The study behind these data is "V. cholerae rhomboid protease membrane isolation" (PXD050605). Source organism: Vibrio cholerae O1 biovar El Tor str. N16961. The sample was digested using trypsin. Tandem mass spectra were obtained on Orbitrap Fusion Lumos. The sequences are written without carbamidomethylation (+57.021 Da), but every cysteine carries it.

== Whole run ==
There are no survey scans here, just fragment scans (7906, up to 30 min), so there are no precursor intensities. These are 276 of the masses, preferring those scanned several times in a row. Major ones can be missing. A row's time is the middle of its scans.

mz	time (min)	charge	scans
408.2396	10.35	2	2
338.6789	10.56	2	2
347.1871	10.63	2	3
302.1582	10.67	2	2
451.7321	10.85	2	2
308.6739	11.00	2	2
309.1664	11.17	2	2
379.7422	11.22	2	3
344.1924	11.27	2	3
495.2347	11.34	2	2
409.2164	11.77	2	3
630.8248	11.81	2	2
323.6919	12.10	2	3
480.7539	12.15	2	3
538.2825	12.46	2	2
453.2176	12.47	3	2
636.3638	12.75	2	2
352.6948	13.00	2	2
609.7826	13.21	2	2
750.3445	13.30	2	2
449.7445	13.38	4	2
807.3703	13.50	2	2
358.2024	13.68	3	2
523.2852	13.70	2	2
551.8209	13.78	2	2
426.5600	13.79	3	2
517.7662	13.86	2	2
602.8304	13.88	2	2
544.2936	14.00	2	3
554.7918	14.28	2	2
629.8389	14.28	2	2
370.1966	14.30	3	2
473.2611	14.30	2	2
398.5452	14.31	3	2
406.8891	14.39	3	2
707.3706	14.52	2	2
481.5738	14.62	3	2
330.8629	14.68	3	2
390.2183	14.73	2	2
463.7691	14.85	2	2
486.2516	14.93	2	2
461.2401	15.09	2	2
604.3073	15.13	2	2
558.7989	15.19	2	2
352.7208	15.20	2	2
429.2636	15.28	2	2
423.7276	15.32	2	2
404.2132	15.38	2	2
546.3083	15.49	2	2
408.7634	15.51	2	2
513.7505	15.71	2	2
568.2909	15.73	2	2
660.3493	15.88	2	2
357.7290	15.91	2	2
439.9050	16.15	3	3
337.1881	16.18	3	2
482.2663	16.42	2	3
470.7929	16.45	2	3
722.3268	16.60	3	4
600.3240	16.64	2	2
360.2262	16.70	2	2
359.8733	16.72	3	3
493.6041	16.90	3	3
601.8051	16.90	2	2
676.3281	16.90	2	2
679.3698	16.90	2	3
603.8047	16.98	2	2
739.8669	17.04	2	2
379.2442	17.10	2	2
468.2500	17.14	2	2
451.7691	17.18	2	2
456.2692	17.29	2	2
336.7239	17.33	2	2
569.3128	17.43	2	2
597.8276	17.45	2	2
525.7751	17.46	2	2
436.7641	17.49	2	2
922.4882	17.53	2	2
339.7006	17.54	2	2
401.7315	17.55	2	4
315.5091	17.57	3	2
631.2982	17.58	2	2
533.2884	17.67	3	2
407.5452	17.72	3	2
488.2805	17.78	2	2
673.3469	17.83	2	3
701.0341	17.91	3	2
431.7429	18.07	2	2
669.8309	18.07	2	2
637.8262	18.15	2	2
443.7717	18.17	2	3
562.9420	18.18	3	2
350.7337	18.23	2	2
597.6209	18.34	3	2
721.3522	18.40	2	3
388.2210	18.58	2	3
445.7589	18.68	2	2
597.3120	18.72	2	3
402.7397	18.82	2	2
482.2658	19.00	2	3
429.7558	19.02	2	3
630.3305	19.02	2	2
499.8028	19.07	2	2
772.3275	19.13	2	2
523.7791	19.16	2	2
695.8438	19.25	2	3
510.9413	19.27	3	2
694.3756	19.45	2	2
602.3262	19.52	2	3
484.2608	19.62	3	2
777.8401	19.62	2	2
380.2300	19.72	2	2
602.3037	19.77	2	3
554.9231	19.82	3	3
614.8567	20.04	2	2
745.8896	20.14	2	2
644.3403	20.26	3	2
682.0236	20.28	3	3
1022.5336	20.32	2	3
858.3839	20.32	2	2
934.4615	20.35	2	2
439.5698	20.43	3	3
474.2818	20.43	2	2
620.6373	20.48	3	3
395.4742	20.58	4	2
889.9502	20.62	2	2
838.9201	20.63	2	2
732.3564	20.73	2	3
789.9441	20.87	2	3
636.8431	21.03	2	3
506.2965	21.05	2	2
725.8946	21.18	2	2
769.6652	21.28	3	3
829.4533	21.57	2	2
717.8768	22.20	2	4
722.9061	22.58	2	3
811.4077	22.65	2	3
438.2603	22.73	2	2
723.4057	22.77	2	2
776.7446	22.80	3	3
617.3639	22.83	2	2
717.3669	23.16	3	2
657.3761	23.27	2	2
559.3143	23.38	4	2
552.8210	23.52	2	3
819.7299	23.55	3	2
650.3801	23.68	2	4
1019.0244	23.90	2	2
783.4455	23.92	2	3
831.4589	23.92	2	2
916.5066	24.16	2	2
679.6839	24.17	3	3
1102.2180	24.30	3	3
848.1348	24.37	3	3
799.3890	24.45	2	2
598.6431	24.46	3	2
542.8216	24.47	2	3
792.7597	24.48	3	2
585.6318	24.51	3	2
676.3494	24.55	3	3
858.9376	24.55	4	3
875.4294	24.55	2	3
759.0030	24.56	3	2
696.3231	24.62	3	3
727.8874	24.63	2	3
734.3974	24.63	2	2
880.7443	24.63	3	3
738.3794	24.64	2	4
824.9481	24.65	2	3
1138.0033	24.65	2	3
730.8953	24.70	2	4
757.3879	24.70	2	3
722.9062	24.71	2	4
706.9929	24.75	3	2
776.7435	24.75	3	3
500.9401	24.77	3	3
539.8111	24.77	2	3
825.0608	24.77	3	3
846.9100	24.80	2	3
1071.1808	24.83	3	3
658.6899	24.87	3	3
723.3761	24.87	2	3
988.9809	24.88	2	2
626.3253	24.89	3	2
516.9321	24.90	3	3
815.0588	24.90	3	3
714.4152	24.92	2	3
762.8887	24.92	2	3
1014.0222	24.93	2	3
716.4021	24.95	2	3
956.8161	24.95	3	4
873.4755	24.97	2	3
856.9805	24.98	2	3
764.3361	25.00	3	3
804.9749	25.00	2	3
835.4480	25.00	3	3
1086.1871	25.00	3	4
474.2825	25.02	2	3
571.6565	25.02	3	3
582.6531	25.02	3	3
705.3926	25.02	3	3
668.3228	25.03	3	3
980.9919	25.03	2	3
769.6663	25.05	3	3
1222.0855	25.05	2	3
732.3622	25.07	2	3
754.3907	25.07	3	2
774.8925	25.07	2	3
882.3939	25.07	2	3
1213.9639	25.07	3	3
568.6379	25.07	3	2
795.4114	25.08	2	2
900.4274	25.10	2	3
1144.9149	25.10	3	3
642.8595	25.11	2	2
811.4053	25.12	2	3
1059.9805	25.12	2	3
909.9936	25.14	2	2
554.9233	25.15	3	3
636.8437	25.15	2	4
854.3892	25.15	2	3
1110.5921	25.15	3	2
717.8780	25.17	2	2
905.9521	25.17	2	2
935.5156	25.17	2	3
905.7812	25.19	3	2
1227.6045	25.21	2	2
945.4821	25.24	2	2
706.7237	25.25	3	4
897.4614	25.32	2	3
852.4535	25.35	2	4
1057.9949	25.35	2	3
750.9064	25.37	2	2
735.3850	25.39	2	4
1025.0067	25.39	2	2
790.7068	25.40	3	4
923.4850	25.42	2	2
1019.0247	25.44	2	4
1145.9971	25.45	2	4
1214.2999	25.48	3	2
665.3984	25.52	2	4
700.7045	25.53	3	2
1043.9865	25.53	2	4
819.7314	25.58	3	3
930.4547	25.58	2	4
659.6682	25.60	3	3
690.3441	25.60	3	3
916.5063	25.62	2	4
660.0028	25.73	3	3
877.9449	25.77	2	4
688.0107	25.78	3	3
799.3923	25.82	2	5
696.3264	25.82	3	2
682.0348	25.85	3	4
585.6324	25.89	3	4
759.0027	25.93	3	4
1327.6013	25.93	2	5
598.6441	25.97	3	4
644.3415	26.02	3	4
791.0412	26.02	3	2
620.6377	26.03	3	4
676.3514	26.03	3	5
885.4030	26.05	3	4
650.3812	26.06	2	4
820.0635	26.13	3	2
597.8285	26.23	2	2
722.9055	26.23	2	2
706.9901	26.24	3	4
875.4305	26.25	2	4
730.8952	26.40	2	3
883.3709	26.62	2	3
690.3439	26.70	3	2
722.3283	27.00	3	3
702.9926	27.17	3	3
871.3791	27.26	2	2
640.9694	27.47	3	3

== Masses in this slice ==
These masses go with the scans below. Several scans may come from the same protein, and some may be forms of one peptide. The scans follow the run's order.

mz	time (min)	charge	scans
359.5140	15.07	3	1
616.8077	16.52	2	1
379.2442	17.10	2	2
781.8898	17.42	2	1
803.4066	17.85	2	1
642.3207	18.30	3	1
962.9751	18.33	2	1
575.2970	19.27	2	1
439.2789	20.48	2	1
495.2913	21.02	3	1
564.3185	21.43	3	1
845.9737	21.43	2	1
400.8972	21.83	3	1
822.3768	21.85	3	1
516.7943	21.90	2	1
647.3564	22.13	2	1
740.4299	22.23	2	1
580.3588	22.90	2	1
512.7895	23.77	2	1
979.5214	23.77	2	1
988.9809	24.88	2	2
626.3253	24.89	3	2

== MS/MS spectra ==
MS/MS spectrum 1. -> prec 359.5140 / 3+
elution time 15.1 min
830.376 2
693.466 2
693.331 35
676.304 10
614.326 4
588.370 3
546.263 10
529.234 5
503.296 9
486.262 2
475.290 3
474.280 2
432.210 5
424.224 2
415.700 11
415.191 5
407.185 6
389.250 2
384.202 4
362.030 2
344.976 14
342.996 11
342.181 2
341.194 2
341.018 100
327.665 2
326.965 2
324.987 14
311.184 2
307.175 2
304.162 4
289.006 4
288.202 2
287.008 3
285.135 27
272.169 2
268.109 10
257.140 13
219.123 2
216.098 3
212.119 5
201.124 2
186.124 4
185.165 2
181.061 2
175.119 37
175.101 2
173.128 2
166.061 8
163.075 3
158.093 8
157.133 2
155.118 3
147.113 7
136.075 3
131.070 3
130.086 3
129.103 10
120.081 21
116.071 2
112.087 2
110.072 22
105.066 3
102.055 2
Annotation: 102.055 imm E; 110.072 imm H; 112.087 imm R-NH3; 120.081 imm F; 158.093 y1-NH3; 175.119 y1; 304.162 y2; 384.202 b3; 407.185 y6-NH3++; 415.191 y3-NH3; 415.700 y6++; 529.234 y4-NH3; 546.263 y4; 676.304 y5-NH3; 693.331 y5
Matches:
1) VFHFNQER [0.99]
Protein: DNA gyrase subunit B (gyrB, Q9KVX3)

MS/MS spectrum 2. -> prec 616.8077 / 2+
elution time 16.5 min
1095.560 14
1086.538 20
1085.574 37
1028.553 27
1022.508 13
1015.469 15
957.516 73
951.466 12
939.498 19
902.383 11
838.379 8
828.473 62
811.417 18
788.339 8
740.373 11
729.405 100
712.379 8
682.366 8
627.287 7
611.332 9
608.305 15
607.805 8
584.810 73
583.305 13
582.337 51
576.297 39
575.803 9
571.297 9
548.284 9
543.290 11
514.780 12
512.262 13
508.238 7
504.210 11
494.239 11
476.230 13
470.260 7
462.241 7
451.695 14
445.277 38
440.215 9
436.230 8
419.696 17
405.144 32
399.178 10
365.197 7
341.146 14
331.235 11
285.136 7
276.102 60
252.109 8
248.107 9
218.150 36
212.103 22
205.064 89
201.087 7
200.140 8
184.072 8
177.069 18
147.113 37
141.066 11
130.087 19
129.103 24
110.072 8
Annotation: 110.072 imm H; 129.103 y1-H2O; 130.087 y1-NH3; 141.066 b2-CH4SO; 147.113 y1; 177.069 a2; 200.140 y2-H2O; 201.087 internal AE; 205.064 b2; 212.103 b3-CH4SO; 218.150 y2; 248.107 a3; 252.109 internal HN; 276.102 b3; 285.136 internal FH; 331.235 y3; 341.146 b4-CH4SO; 399.178 internal FHN; 405.144 b4; 436.230 internal HNLA; 440.215 b5-CH4SO; 445.277 y4; 451.695 b8++; 470.260 y8-H2O++; 504.210 b5; 508.238 b9++; 512.262 internal FHNL; 514.780 y9++; 543.290 y10++; 582.337 y5; 584.810 prec-CH4SO++; 607.805 prec-H2O++; 712.379 y6-NH3; 729.405 y6; 788.339 b7; 828.473 y7; 838.379 b8-CH4SO; 902.383 b8; 939.498 y8-H2O; 951.466 b9-CH4SO; 957.516 y8; 1015.469 b9; 1022.508 b10-CH4SO; 1028.553 y9; 1085.574 y10
Matches:
1) M(+15.99)GAEVFHNLAK [0.99]
Protein: Enolase (eno, Q9KPC5)

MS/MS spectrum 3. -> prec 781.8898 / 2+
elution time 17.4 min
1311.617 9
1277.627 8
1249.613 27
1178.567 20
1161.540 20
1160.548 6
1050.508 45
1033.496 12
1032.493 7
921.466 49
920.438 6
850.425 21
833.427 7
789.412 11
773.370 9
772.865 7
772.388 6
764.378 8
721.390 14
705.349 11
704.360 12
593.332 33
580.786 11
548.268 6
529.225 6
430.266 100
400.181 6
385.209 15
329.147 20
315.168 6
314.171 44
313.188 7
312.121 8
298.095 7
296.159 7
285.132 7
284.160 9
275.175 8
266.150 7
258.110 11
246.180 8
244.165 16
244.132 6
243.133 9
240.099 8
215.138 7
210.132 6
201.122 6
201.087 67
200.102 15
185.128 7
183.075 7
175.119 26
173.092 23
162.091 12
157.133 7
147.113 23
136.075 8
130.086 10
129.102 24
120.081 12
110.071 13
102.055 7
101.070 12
Annotation: 101.070 imm Q; 102.055 imm E; 129.102 y1-H2O; 130.086 y1-NH3; 136.075 imm Y; 147.113 y1; 157.133 internal IA-CO; 173.092 a2; 183.075 b2-H2O; 185.128 internal IA; 200.102 internal AQ; 201.087 b2; 215.138 internal EI-CO; 240.099 internal QE-H2O; 243.133 internal EI; 246.180 y2; 258.110 internal QE; 266.150 internal PSV-H2O; 284.160 internal PSV; 296.159 b3-H2O; 313.188 internal IAQ; 314.171 b3; 329.147 internal AQE; 385.209 b4; 400.181 internal AQEA; 430.266 y4; 580.786 y10-H2O++; 593.332 y5; 704.360 y6-NH3; 721.390 y6; 773.370 prec-NH3++; 850.425 y7; 921.466 y8; 1032.493 y9-H2O; 1033.496 y9-NH3; 1050.508 y9; 1160.548 y10-H2O; 1161.540 y10-NH3; 1178.567 y10; 1249.613 y11
Matches:
1) AEIAQEAEQYPSVK [0.99]
Protein: Acyl-[acyl-carrier-protein]--UDP-N-acetylglucosamine O-acyltransferase (lpxA, Q9KPW4)

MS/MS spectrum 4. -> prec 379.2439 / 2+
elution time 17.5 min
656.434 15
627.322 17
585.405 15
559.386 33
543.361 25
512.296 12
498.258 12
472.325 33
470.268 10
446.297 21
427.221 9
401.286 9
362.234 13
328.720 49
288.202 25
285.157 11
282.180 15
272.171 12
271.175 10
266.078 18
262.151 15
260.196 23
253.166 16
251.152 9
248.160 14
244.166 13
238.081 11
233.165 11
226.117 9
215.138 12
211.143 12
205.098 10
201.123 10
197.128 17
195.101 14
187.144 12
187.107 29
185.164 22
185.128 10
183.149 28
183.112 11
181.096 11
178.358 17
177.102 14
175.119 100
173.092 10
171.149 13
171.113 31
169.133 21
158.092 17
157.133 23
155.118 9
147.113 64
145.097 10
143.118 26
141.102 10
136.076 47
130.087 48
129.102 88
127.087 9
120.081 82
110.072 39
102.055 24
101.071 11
Annotation: 129.102 y1-H2O; 130.087 y1-NH3; 147.113 y1; 171.113 a2; 181.096 b2-H2O; 215.138 y4-NH3++; 260.196 y2; 328.720 y6++; 446.297 y4; 559.386 y5; 656.434 y6
Matches:
1) TPLSVLK [0.85]
Protein: histidine kinase (VC_1639, Q9KRK1)

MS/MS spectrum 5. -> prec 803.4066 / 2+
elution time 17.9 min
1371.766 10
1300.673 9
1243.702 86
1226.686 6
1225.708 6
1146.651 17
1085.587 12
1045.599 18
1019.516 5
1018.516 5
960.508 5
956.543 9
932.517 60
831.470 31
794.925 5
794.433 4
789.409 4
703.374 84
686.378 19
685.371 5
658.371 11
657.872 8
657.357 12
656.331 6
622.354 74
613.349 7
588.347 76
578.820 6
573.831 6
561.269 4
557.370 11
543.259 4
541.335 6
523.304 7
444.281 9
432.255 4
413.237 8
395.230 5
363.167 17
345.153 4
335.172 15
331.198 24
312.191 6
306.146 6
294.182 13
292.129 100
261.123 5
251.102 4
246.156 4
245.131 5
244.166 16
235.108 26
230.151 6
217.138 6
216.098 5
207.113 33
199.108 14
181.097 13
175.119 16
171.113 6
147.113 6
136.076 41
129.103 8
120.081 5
Annotation: 129.103 y1-H2O; 136.076 imm Y; 147.113 y1; 244.166 y2; 306.146 b3; 331.198 y3; 444.281 y4; 557.370 y5; 956.543 y9; 1085.587 y10; 1300.673 y12
Matches:
1) AAYSQEDNAVIISPK [0.90]
Protein: Arginine N-succinyltransferase (VC_2617, Q9KNW3)

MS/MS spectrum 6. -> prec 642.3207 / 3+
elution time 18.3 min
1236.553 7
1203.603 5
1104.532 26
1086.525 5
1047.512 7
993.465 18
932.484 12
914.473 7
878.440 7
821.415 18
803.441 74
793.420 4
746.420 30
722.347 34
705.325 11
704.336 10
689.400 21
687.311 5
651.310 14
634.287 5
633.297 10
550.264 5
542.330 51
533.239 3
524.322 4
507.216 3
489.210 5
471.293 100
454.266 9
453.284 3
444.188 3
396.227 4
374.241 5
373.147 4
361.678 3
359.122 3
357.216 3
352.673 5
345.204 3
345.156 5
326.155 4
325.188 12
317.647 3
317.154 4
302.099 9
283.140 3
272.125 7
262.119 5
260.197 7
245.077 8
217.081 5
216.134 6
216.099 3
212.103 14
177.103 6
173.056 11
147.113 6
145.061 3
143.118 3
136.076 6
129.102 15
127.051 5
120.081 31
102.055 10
Annotation: 102.055 imm E; 120.081 imm F; 129.102 y1-H2O; 136.076 imm Y; 145.061 internal GD-CO; 147.113 y1; 173.056 internal GD; 212.103 internal PN; 216.099 internal NT; 216.134 b2; 217.081 internal DE-CO; 245.077 internal DE; 260.197 y2; 262.119 internal GGF; 272.125 internal VGD; 283.140 internal APN; 302.099 internal GDE; 317.154 b6-H2O++; 317.647 b6-NH3++; 325.188 internal PNL; 326.155 b6++; 345.204 y6++; 352.673 b7-H2O++; 357.216 y3-NH3; 359.122 internal GDEG; 361.678 b7++; 374.241 y3; 396.227 internal APNL; 453.284 y4-H2O; 454.266 y4-NH3; 471.293 y4; 533.239 b5-NH3; 542.330 y5; 550.264 b5; 633.297 b6-H2O; 634.287 b6-NH3; 651.310 b6; 689.400 y6; 704.336 b7-H2O; 705.325 b7-NH3; 722.347 b7; 746.420 y7; 793.420 a8; 803.441 y8; 821.415 b8; 878.440 b9; 914.473 y9-H2O; 932.484 y9; 993.465 b10; 1047.512 y10; 1086.525 y11-H2O; 1104.532 y11; 1203.603 y12; 1236.553 b13
Matches:
1) SKGYNTAVGDEGGFAPNLK [0.99]
Protein: Enolase (eno, Q9KPC5)

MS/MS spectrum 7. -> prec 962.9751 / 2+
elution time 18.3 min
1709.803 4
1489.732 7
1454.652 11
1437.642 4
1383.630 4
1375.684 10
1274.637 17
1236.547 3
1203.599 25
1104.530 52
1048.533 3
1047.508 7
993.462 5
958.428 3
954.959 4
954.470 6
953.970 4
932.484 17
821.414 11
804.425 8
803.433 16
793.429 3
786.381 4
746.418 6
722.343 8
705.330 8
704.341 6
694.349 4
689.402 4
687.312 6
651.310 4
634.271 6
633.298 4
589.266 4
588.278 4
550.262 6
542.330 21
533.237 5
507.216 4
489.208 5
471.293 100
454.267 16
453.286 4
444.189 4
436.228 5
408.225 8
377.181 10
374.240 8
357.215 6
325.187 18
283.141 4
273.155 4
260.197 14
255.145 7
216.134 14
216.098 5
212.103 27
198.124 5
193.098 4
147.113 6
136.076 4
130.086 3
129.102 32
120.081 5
Same neutral mass as scan 6, at another charge and at about the same time. Recurring here: that scan's y5, y6, y7, y8, y9, y10, y11 and y12.
Annotation: 120.081 imm F; 129.102 y1-H2O; 130.086 y1-NH3; 136.076 imm Y; 147.113 y1; 198.124 b2-H2O; 212.103 internal PN; 216.098 internal NT; 216.134 b2; 255.145 b3-H2O; 260.197 y2; 273.155 b3; 283.141 internal APN; 325.187 internal PNL; 357.215 y3-NH3; 374.240 y3; 454.267 y4-NH3; 471.293 y4; 533.237 b5-NH3; 542.330 y5; 550.262 b5; 633.298 b6-H2O; 651.310 b6; 689.402 y6; 694.349 a7; 704.341 b7-H2O; 722.343 b7; 746.418 y7; 803.433 y8; 821.414 b8; 932.484 y9; 953.970 prec-H2O++; 954.470 prec-H2O++ M+1; 993.462 b10; 1047.508 y10; 1104.530 y11; 1203.599 y12; 1236.547 b13; 1274.637 y13; 1375.684 y14; 1454.652 b15; 1489.732 y15; 1709.803 y17
Matches:
1) SKGYNTAVGDEGGFAPNLK [0.99]
Protein: Enolase (eno, Q9KPC5)

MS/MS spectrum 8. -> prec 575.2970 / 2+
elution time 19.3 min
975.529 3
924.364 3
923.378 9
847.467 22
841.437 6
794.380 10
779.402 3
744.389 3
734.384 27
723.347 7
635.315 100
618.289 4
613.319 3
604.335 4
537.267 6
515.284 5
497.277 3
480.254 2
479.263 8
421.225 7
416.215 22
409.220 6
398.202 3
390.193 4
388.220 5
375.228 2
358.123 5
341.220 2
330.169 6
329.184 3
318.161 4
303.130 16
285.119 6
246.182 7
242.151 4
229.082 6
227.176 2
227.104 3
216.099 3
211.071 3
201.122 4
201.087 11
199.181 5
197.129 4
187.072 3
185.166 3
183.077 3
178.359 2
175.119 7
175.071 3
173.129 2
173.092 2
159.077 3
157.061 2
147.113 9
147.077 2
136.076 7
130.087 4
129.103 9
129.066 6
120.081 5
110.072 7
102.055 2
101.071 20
Annotation: 101.071 imm Q; 102.055 imm E; 120.081 imm F; 147.077 a2; 157.061 b2-H2O; 175.071 b2; 175.119 y1; 197.129 internal VP; 216.099 internal SQ; 227.104 internal PE; 242.151 internal QL; 285.119 b3-H2O; 303.130 b3; 318.161 y5++; 329.184 internal SQL; 341.220 internal QLV; 388.220 a4; 398.202 b4-H2O; 409.220 y3; 416.215 b4; 479.263 y8-H2O++; 497.277 b5-H2O; 515.284 b5; 618.289 y5-NH3; 635.315 y5; 734.384 y6; 847.467 y7; 975.529 y8
Matches:
1) SSQLVPEFSR [0.99]
Protein: Bacteriocin production protein (VC_1003, Q9KTA0)

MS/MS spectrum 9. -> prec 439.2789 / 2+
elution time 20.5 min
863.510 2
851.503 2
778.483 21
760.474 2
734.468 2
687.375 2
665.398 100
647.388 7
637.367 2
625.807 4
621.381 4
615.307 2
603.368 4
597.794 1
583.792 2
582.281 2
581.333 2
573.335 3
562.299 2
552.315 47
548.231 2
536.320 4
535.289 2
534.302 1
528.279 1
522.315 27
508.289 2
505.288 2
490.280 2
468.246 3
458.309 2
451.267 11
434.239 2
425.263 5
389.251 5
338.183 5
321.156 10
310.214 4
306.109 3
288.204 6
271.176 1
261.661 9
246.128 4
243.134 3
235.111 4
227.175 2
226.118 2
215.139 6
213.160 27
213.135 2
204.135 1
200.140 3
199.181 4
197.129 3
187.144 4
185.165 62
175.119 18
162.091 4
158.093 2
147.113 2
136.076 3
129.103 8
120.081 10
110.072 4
Annotation: 136.076 imm Y; 158.093 y1-NH3; 175.119 y1; 185.165 a2; 187.144 internal LT-CO; 197.129 internal LT-H2O; 199.181 internal LL-CO; 213.160 b2; 215.139 internal LT; 227.175 internal LL; 321.156 y2-NH3; 338.183 y2; 434.239 y3-NH3; 451.267 y3; 534.302 y4-H2O; 535.289 y4-NH3; 552.315 y4; 647.388 y5-H2O; 665.398 y5; 760.474 y6-H2O; 778.483 y6
Matches:
1) VLLTIYR [0.99]
Protein: DNA gyrase subunit B (gyrB, Q9KVX3)
Likely co-fragmented peptide: NPQLELVPHLR/3 at m/z 439.25, with 288.204 y2; 425.263 y3; 522.315 y4; 621.381 y5; 734.468 y6; 863.510 y7

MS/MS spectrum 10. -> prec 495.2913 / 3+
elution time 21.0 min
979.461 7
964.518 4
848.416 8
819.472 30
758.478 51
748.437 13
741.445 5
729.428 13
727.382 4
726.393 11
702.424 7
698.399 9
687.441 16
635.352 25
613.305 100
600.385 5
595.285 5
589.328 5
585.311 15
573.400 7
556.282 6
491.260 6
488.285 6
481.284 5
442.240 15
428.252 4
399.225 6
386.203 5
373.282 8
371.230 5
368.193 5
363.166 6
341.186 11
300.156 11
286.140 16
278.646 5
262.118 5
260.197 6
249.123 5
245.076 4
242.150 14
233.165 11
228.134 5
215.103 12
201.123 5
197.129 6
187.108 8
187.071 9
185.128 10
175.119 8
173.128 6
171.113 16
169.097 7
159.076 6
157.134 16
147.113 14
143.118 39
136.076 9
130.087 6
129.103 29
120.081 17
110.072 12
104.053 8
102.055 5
Annotation: 129.103 y1-H2O; 130.087 y1-NH3; 147.113 y1; 242.150 internal GIA; 260.197 y2; 278.646 b5++; 286.140 internal GID; 371.230 y7-NH3++; 373.282 y3; 386.203 internal IANS; 428.252 internal NSIL; 442.240 b4; 556.282 b5; 573.400 y5; 585.311 a6; 613.305 b6; 687.441 y6; 698.399 a7; 726.393 b7; 741.445 y7-NH3; 758.478 y7
Matches:
1) RGIDNGIANSILIK [0.99]
Protein: Enolase (eno, Q9KPC5)

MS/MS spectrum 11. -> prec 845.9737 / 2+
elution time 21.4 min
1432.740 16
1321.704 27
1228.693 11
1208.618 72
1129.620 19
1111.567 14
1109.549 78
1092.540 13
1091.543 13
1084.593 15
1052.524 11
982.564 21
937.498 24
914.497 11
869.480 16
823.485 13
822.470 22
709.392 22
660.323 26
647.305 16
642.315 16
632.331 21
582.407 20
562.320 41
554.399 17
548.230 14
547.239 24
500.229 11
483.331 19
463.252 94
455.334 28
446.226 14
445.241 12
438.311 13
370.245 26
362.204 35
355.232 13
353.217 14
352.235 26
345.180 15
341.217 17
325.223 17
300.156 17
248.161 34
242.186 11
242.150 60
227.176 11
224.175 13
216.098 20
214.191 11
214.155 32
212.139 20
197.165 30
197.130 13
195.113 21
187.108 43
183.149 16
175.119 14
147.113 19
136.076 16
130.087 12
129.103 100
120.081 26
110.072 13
Annotation: 120.081 imm F; 129.103 y1-H2O; 130.087 y1-NH3; 147.113 y1; 214.155 internal IQ-CO; 214.191 a2; 216.098 internal TN; 224.175 b2-H2O; 242.150 internal IQ; 242.186 b2; 248.161 y2; 341.217 internal QIV; 345.180 y3-NH3; 352.235 b3-H2O; 353.217 b3-NH3; 355.232 internal IQI; 362.204 y3; 370.245 b3; 445.241 y4-H2O; 446.226 y4-NH3; 455.334 a4; 463.252 y4; 483.331 b4; 554.399 a5; 562.320 y5; 582.407 b5; 709.392 y6; 822.470 y7; 869.480 b8; 937.498 y8; 982.564 b9; 1052.524 y9; 1091.543 y10-H2O; 1092.540 y10-H2O M+1; 1109.549 y10; 1129.620 b10; 1208.618 y11; 1228.693 b11; 1321.704 y12; 1432.740 y13-NH3
Matches:
1) KIQIVGDDLFVTNTK [0.99]
Protein: Enolase (eno, Q9KPC5)

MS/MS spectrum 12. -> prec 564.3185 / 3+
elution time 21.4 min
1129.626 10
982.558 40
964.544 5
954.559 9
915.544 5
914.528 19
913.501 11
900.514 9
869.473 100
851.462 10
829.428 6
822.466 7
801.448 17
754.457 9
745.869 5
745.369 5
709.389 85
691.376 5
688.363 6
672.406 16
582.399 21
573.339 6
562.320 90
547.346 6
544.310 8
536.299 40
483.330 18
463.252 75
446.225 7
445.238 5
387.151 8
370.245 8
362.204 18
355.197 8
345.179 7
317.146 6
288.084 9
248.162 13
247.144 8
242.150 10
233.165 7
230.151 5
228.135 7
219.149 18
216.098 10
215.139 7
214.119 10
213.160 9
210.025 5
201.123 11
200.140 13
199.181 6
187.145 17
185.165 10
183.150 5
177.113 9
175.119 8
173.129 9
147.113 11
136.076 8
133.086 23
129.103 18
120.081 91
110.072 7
The same neutral mass as scan 11, at another charge and at about the same time. The peaks in common include scan 11's b10, y1, y2, y3, y4, y5, y6 and y7.
Annotation: 120.081 imm F; 129.103 y1-H2O; 147.113 y1; 173.129 internal VT-CO; 177.113 b3-NH3++; 201.123 internal VT; 216.098 internal TN; 219.149 internal FV-CO; 230.151 y2-H2O; 233.165 b4-H2O++; 242.150 internal IQ; 247.144 internal FV; 248.162 y2; 288.084 internal GDD; 317.146 internal TNT; 345.179 y3-NH3; 355.197 y6++; 362.204 y3; 370.245 b3; 387.151 internal VGDD; 445.238 y4-H2O; 446.225 y4-NH3; 463.252 y4; 483.330 b4; 544.310 y5-H2O; 562.320 y5; 582.399 b5; 691.376 y6-H2O; 709.389 y6; 822.466 y7; 851.462 b8-H2O; 869.473 b8; 954.559 a9; 964.544 b9-H2O; 982.558 b9; 1129.626 b10
Matches:
1) KIQIVGDDLFVTNTK [0.99]
Protein: Enolase (eno, Q9KPC5)
Likely co-fragmented peptide: VLLIDGALNAK/2 at m/z 563.85, with 213.160 b2; 573.339 y6; 688.363 y7; 801.448 y8; 914.528 y9

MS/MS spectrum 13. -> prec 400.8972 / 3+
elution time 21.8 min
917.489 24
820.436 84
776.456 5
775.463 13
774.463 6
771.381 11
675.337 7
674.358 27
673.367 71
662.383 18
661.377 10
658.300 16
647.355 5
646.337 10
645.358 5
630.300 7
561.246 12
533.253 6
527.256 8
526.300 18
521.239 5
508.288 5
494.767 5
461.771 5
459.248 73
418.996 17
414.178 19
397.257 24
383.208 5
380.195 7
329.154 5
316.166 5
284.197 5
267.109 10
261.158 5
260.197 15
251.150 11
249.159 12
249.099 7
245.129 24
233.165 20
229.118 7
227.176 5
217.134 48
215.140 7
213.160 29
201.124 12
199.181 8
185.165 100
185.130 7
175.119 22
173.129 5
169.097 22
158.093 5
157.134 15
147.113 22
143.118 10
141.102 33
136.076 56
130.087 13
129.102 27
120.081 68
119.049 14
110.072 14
Annotation: 110.072 imm H; 120.081 imm F; 129.102 y1-H2O; 130.087 y1-NH3; 141.102 internal AP-CO; 147.113 y1; 157.134 internal IA-CO; 169.097 internal AP; 185.130 internal IA; 185.165 a2; 213.160 b2; 217.134 internal PF-CO; 245.129 internal PF; 249.099 internal EH-H2O; 251.150 internal HL; 260.197 y2; 267.109 internal EH; 284.197 b3; 316.166 internal APF; 380.195 internal EHL; 397.257 y3; 414.178 internal FEH; 459.248 y7++; 494.767 y8++; 508.288 y4-H2O; 521.239 internal PFFE; 526.300 y4; 561.246 internal FFEH; 658.300 internal PFFEH; 673.367 y5; 771.381 internal PFFEHL; 820.436 y6; 917.489 y7
Matches:
1) VIAPFFEHLK [0.99]
Protein: Bacteriocin production protein (VC_1003, Q9KTA0)

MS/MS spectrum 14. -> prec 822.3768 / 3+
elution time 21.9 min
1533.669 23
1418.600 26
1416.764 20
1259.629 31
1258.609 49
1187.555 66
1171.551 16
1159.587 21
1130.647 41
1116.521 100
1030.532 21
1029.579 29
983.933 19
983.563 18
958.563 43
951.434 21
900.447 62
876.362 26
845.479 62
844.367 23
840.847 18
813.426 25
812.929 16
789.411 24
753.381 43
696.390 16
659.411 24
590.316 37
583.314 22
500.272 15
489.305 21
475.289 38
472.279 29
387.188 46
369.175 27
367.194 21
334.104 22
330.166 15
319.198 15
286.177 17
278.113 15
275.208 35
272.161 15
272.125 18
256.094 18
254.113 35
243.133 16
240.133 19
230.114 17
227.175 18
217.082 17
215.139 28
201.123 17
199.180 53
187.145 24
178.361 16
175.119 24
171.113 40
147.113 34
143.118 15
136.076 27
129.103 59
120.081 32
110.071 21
Annotation: 120.081 imm F; 129.103 y1-H2O; 136.076 imm Y; 143.118 a2; 147.113 y1; 171.113 b2; 187.145 internal IT-CO; 215.139 internal IT; 217.082 internal TD; 230.114 internal AAS; 272.161 b3; 275.208 y2; 286.177 internal TLA; 330.166 internal TDI; 334.104 internal AM(+15.99)D; 369.175 b4-H2O; 387.188 b4; 472.279 a5; 475.289 y4; 500.272 b5; 583.314 b6-H2O; 590.316 y5; 696.390 b7-H2O; 753.381 y6; 840.847 y14++; 844.367 y15-CH4SO++; 876.362 y15++; 900.447 y7; 1116.521 y9; 1187.555 y10; 1258.609 y11; 1533.669 y13
Matches:
1) LGTDITLAM(+15.99)DCAASEFYDAEKK [0.99]
Protein: Enolase (eno, Q9KPC5)

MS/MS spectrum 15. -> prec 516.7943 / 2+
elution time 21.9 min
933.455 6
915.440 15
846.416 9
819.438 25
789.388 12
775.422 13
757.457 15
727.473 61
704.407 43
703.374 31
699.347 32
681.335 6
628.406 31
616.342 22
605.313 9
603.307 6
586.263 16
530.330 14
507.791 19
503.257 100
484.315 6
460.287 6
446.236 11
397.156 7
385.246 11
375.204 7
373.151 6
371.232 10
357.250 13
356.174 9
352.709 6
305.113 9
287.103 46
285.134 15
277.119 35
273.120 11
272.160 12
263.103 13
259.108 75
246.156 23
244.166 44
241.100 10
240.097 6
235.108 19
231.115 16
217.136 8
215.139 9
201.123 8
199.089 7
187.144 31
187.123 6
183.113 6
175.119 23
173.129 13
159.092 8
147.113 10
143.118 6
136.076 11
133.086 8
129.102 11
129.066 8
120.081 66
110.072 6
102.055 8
Annotation: 102.055 imm E; 120.081 imm F; 175.119 y1; 259.108 b2-NH3; 373.151 b3-NH3; 375.204 internal FNI; 503.257 b4; 507.791 prec-H2O++; 530.330 y4; 757.457 y6
Matches:
1) QFNIELIR [0.90]
Protein: Type II secretion system protein M (epsM, P41851)
Likely co-fragmented peptide: FHATELFSLGAEAR/3 at m/z 516.93, with 246.156 y2; 285.134 b2; 356.174 b3; 446.236 y4; 586.263 b5; 616.342 y6; 699.347 b6; 703.374 y7; 846.416 b7

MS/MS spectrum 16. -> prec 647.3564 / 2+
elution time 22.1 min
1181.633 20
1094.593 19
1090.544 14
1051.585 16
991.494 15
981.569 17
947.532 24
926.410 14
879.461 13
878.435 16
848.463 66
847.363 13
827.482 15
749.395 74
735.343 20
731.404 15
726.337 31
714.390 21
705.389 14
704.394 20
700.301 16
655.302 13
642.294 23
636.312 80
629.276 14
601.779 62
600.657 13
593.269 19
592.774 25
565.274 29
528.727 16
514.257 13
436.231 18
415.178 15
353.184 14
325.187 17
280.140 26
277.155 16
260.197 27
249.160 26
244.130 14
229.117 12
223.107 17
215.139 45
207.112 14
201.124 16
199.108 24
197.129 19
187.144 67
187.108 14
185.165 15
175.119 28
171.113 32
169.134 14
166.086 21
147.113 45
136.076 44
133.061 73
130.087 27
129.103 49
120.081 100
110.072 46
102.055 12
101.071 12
Annotation: 102.055 a1; 120.081 imm F; 129.103 y1-H2O; 130.087 y1-NH3; 147.113 y1; 215.139 a2; 260.197 y2; 704.394 y7; 947.532 y9-NH3; 1051.585 y10
Matches:
1) ELSFLNSGVSIK [0.90]
Protein: DNA gyrase subunit B (gyrB, Q9KVX3)

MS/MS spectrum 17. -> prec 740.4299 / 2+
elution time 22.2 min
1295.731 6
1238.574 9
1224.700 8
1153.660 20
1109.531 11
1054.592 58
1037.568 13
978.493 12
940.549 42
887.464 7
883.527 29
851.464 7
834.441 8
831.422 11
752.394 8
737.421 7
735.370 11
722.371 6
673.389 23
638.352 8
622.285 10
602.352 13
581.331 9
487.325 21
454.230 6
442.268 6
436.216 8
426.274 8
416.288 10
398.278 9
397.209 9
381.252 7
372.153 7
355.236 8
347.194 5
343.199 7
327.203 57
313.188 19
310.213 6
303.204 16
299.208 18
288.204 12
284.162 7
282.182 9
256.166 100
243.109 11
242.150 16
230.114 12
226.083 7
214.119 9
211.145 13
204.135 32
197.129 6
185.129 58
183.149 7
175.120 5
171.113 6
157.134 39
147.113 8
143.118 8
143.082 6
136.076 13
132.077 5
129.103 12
Annotation: 129.103 y1-H2O; 143.082 internal AA; 143.118 internal AV-CO; 147.113 y1; 157.134 a2; 171.113 internal AV; 183.149 internal PI-CO; 185.129 b2; 204.135 y2; 211.145 internal PI; 214.119 internal VN; 242.150 internal AAV; 256.166 b3; 282.182 internal PIA; 299.208 a4; 303.204 y3; 327.203 b4; 355.236 internal LAAV; 397.209 internal PIAD; 398.278 y4-H2O; 416.288 y4; 426.274 b5; 442.268 y9++; 487.325 y5; 581.331 internal PIADAL; 602.352 y6; 673.389 y7; 883.527 y9; 940.549 y10; 1037.568 y11-NH3; 1054.592 y11; 1153.660 y12; 1224.700 y13; 1295.731 y14
Matches:
1) ALAAVNGPIADALVGK [0.99]
Protein: Enolase (eno, Q9KPC5)

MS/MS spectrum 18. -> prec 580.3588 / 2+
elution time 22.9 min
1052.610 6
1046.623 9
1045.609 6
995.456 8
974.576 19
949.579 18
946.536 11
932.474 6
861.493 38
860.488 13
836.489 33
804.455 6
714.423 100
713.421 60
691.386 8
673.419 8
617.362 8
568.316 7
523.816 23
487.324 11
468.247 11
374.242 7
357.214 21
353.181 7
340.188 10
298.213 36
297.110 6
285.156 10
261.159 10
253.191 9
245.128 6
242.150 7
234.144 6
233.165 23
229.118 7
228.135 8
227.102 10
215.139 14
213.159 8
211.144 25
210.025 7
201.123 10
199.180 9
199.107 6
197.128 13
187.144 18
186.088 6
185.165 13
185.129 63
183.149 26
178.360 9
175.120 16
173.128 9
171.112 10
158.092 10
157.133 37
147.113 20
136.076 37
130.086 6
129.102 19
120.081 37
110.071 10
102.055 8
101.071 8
Annotation: 129.102 y1-H2O; 130.086 y1-NH3; 136.076 imm Y; 147.113 y1; 183.149 a2; 211.144 b2; 234.144 y2; 523.816 y9++; 673.419 y6; 836.489 y7; 949.579 y8; 1046.623 y9
Matches:
1) LPIYVNLLSK [0.99]
Protein: Arginine N-succinyltransferase (VC_2617, Q9KNW3)

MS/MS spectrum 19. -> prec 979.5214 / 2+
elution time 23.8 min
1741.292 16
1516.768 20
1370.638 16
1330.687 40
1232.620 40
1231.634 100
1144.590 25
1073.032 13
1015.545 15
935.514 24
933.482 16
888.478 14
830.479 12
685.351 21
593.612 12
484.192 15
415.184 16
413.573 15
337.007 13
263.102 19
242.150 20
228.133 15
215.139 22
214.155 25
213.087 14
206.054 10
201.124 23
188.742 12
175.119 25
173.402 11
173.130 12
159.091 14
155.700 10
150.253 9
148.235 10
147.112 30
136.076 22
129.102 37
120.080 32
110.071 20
Annotation: 159.091 imm W; 175.119 y1; 214.155 a2; 242.150 b2; 830.479 y7; 1015.545 y9; 1144.590 y10; 1231.634 y11; 1330.687 y12; 1516.768 y13
Matches:
1) QLLSWVSENANDIVTLR [0.99]
Protein: Type II secretion system protein M (epsM, P41851)

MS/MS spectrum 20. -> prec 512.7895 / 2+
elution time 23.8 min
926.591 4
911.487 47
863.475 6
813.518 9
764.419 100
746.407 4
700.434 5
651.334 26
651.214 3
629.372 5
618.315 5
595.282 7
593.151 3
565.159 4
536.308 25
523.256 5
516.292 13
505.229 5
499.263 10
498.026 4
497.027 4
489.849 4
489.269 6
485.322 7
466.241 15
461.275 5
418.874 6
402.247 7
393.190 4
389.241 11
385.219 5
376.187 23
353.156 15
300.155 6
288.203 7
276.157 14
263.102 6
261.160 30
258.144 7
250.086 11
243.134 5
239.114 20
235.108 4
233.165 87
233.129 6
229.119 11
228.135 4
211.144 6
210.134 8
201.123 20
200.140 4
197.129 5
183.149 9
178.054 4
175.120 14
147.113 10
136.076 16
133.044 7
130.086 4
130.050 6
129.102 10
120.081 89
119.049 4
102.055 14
Annotation: 102.055 imm E; 120.081 imm F; 129.102 y1-H2O; 130.086 y1-NH3; 147.113 y1; 201.123 internal LD-CO; 229.119 internal LD; 233.165 a2; 235.108 internal DF-CO; 243.134 internal LE; 258.144 y2-H2O; 261.160 b2; 263.102 internal DF; 276.157 y2; 376.187 internal FLD; 389.241 y3; 461.275 a4; 489.269 b4; 505.229 internal DFLE; 523.256 internal FLDF; 536.308 y4; 651.334 y5; 746.407 y6-H2O; 764.419 y6; 911.487 y7
Matches:
1) LFLDFLEK [0.99]
Protein: Acyl-[acyl-carrier-protein]--UDP-N-acetylglucosamine O-acyltransferase (lpxA, Q9KPW4)

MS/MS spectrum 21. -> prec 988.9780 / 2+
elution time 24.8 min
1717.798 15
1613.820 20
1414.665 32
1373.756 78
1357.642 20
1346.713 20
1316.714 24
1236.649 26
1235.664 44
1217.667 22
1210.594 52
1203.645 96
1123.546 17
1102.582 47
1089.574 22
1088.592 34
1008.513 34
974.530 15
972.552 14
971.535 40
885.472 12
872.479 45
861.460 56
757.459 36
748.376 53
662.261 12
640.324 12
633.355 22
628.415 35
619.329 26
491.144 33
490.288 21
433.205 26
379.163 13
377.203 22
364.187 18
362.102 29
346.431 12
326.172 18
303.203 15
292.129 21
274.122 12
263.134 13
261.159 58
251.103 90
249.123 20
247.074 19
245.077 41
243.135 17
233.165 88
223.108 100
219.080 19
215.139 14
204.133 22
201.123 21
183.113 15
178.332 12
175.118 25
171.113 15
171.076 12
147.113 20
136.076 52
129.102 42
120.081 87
Annotation: 120.081 imm F; 129.102 y1-H2O; 147.113 y1; 233.165 a2; 261.159 b2; 292.129 internal GFS; 377.203 y3; 490.288 y4; 619.329 y5; 748.376 y6; 861.460 y7; 1008.513 y8; 1123.546 y9; 1210.594 y10; 1357.642 y11; 1414.665 y12
Matches:
1) IFTSNGFSDFLEELTEK [0.99]
Protein: Enolase (eno, Q9KPC5)
Likely co-fragmented peptide: SYISYQFNLLDSDKVGK/2 at m/z 989.00, with 204.133 y2; 251.103 b2; 303.203 y3; 364.187 b3; 633.355 y6; 1088.592 y10; 1235.664 y11; 1613.820 y14

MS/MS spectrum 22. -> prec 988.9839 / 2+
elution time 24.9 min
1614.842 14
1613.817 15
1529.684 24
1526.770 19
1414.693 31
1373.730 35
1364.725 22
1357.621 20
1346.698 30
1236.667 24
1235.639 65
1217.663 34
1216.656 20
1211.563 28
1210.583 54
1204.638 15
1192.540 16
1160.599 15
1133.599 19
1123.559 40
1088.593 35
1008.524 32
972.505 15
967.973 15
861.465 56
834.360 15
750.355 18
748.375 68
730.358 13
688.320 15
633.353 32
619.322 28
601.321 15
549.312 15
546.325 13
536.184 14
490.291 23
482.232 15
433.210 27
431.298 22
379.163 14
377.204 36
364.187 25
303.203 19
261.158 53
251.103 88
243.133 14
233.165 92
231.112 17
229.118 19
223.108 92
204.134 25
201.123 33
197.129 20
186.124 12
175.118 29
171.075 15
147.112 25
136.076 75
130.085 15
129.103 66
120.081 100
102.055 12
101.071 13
The same precursor as scan 21 and at about the same time. Recurring here: scan 21's y4, y5, y6, y7, y8, y9, y10 and y12.
Annotation: 102.055 imm E; 120.081 imm F; 129.103 y1-H2O; 130.085 y1-NH3; 147.112 y1; 233.165 a2; 261.158 b2; 377.204 y3; 490.291 y4; 601.321 y5-H2O; 619.322 y5; 730.358 y6-H2O; 748.375 y6; 750.355 b7-NH3; 861.465 y7; 1008.524 y8; 1123.559 y9; 1210.583 y10; 1211.563 b11-H2O; 1414.693 y12
Matches:
1) IFTSNGFSDFLEELTEK [0.90]
Protein: Enolase (eno, Q9KPC5)
Likely co-fragmented peptide: SYISYQFNLLDSDKVGK/2 at m/z 989.00, with 204.134 y2; 251.103 b2; 303.203 y3; 364.187 b3; 431.298 y4; 546.325 y5; 633.353 y6; 1088.593 y10; 1613.817 y14

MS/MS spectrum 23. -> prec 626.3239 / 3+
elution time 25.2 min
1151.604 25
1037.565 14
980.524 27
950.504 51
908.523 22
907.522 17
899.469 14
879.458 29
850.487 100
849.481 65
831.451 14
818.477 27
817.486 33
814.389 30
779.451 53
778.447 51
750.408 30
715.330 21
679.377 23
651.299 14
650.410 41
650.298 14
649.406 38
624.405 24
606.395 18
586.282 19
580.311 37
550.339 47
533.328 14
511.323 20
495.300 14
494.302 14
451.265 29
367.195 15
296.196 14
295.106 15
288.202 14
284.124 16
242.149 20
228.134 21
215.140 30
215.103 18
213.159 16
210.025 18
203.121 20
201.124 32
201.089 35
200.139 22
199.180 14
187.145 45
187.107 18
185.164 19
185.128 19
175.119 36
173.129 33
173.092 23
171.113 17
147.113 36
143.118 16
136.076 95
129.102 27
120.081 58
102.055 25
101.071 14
Annotation: 102.055 imm E; 129.102 y1-H2O; 136.076 imm Y; 147.113 y1; 242.149 internal AVA; 367.195 y3; 580.311 y6; 586.282 b6; 679.377 y7; 715.330 b7; 750.408 y8; 814.389 b8; 879.458 y9; 950.504 y10
Matches:
1) SNAEALEVIAEAVAAAGYK [0.99]
Protein: Enolase (eno, Q9KPC5)
Likely co-fragmented peptide: QVIGILVDSVAEVVYLR/3 at m/z 625.03, with 175.119 y1; 228.134 b2; 288.202 y2; 451.265 y3; 511.323 b5; 550.339 y4; 624.405 b6; 649.406 y5; 778.447 y6; 849.481 y7

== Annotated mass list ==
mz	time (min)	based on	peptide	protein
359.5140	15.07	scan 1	VFHFNQER	gyrB
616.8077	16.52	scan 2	M(+15.99)GAEVFHNLAK	eno
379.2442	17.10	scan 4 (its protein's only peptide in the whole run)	TPLSVLK	histidine kinase (Q9KRK1) (rests on one peptide)
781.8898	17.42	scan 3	AEIAQEAEQYPSVK	lpxA
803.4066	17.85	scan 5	AAYSQEDNAVIISPK	Arginine N-succinyltransferase (Q9KNW3)
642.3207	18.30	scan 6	SKGYNTAVGDEGGFAPNLK	eno
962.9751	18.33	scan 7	SKGYNTAVGDEGGFAPNLK	eno
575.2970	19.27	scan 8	SSQLVPEFSR	Bacteriocin production protein (Q9KTA0)
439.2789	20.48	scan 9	VLLTIYR	gyrB
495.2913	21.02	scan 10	RGIDNGIANSILIK	eno
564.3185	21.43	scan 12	KIQIVGDDLFVTNTK	eno
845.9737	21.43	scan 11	KIQIVGDDLFVTNTK	eno
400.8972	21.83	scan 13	VIAPFFEHLK	Bacteriocin production protein (Q9KTA0)
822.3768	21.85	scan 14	LGTDITLAM(+15.99)DCAASEFYDAEKK	eno
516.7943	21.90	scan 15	QFNIELIR	epsM
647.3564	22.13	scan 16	ELSFLNSGVSIK	gyrB
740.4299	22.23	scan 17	ALAAVNGPIADALVGK	eno
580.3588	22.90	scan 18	LPIYVNLLSK	Arginine N-succinyltransferase (Q9KNW3)
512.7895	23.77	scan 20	LFLDFLEK	lpxA
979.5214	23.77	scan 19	QLLSWVSENANDIVTLR	epsM
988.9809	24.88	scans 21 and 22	IFTSNGFSDFLEELTEK	eno
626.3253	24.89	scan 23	SNAEALEVIAEAVAAAGYK	eno

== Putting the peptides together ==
- Scans 1, 9 and 16: 3 peptides of DNA gyrase subunit B (gyrB, Q9KVX3). These scans cover residues 130-136, 192-203 and 240-247 of its 805 residues.
- Scans 2, 6, 7, 10, 11, 12, 14, 17, 21, 22 and 23: 8 peptides of Enolase (eno, Q9KPC5). These scans cover residues 67-82, 185-195, 199-258, 268-284, 312-326 and 330-343 of its 433 residues.
- Scans 3 and 20: 2 peptides of Acyl-[acyl-carrier-protein]--UDP-N-acetylglucosamine O-acyltransferase (lpxA, Q9KPW4). These scans cover residues 234-255 of its 262 residues.
- Scans 5 and 18: 2 peptides of Arginine N-succinyltransferase (VC_2617, Q9KNW3). These scans cover residues 225-234 and 320-334 of its 352 residues.
- Scans 8 and 13: 2 peptides of Bacteriocin production protein (VC_1003, Q9KTA0). These scans cover residues 134-153 of its 163 residues.
- Scans 15 and 19: 2 peptides of Type II secretion system protein M (epsM, P41851). These scans cover residues 59-75 and 98-105 of its 165 residues.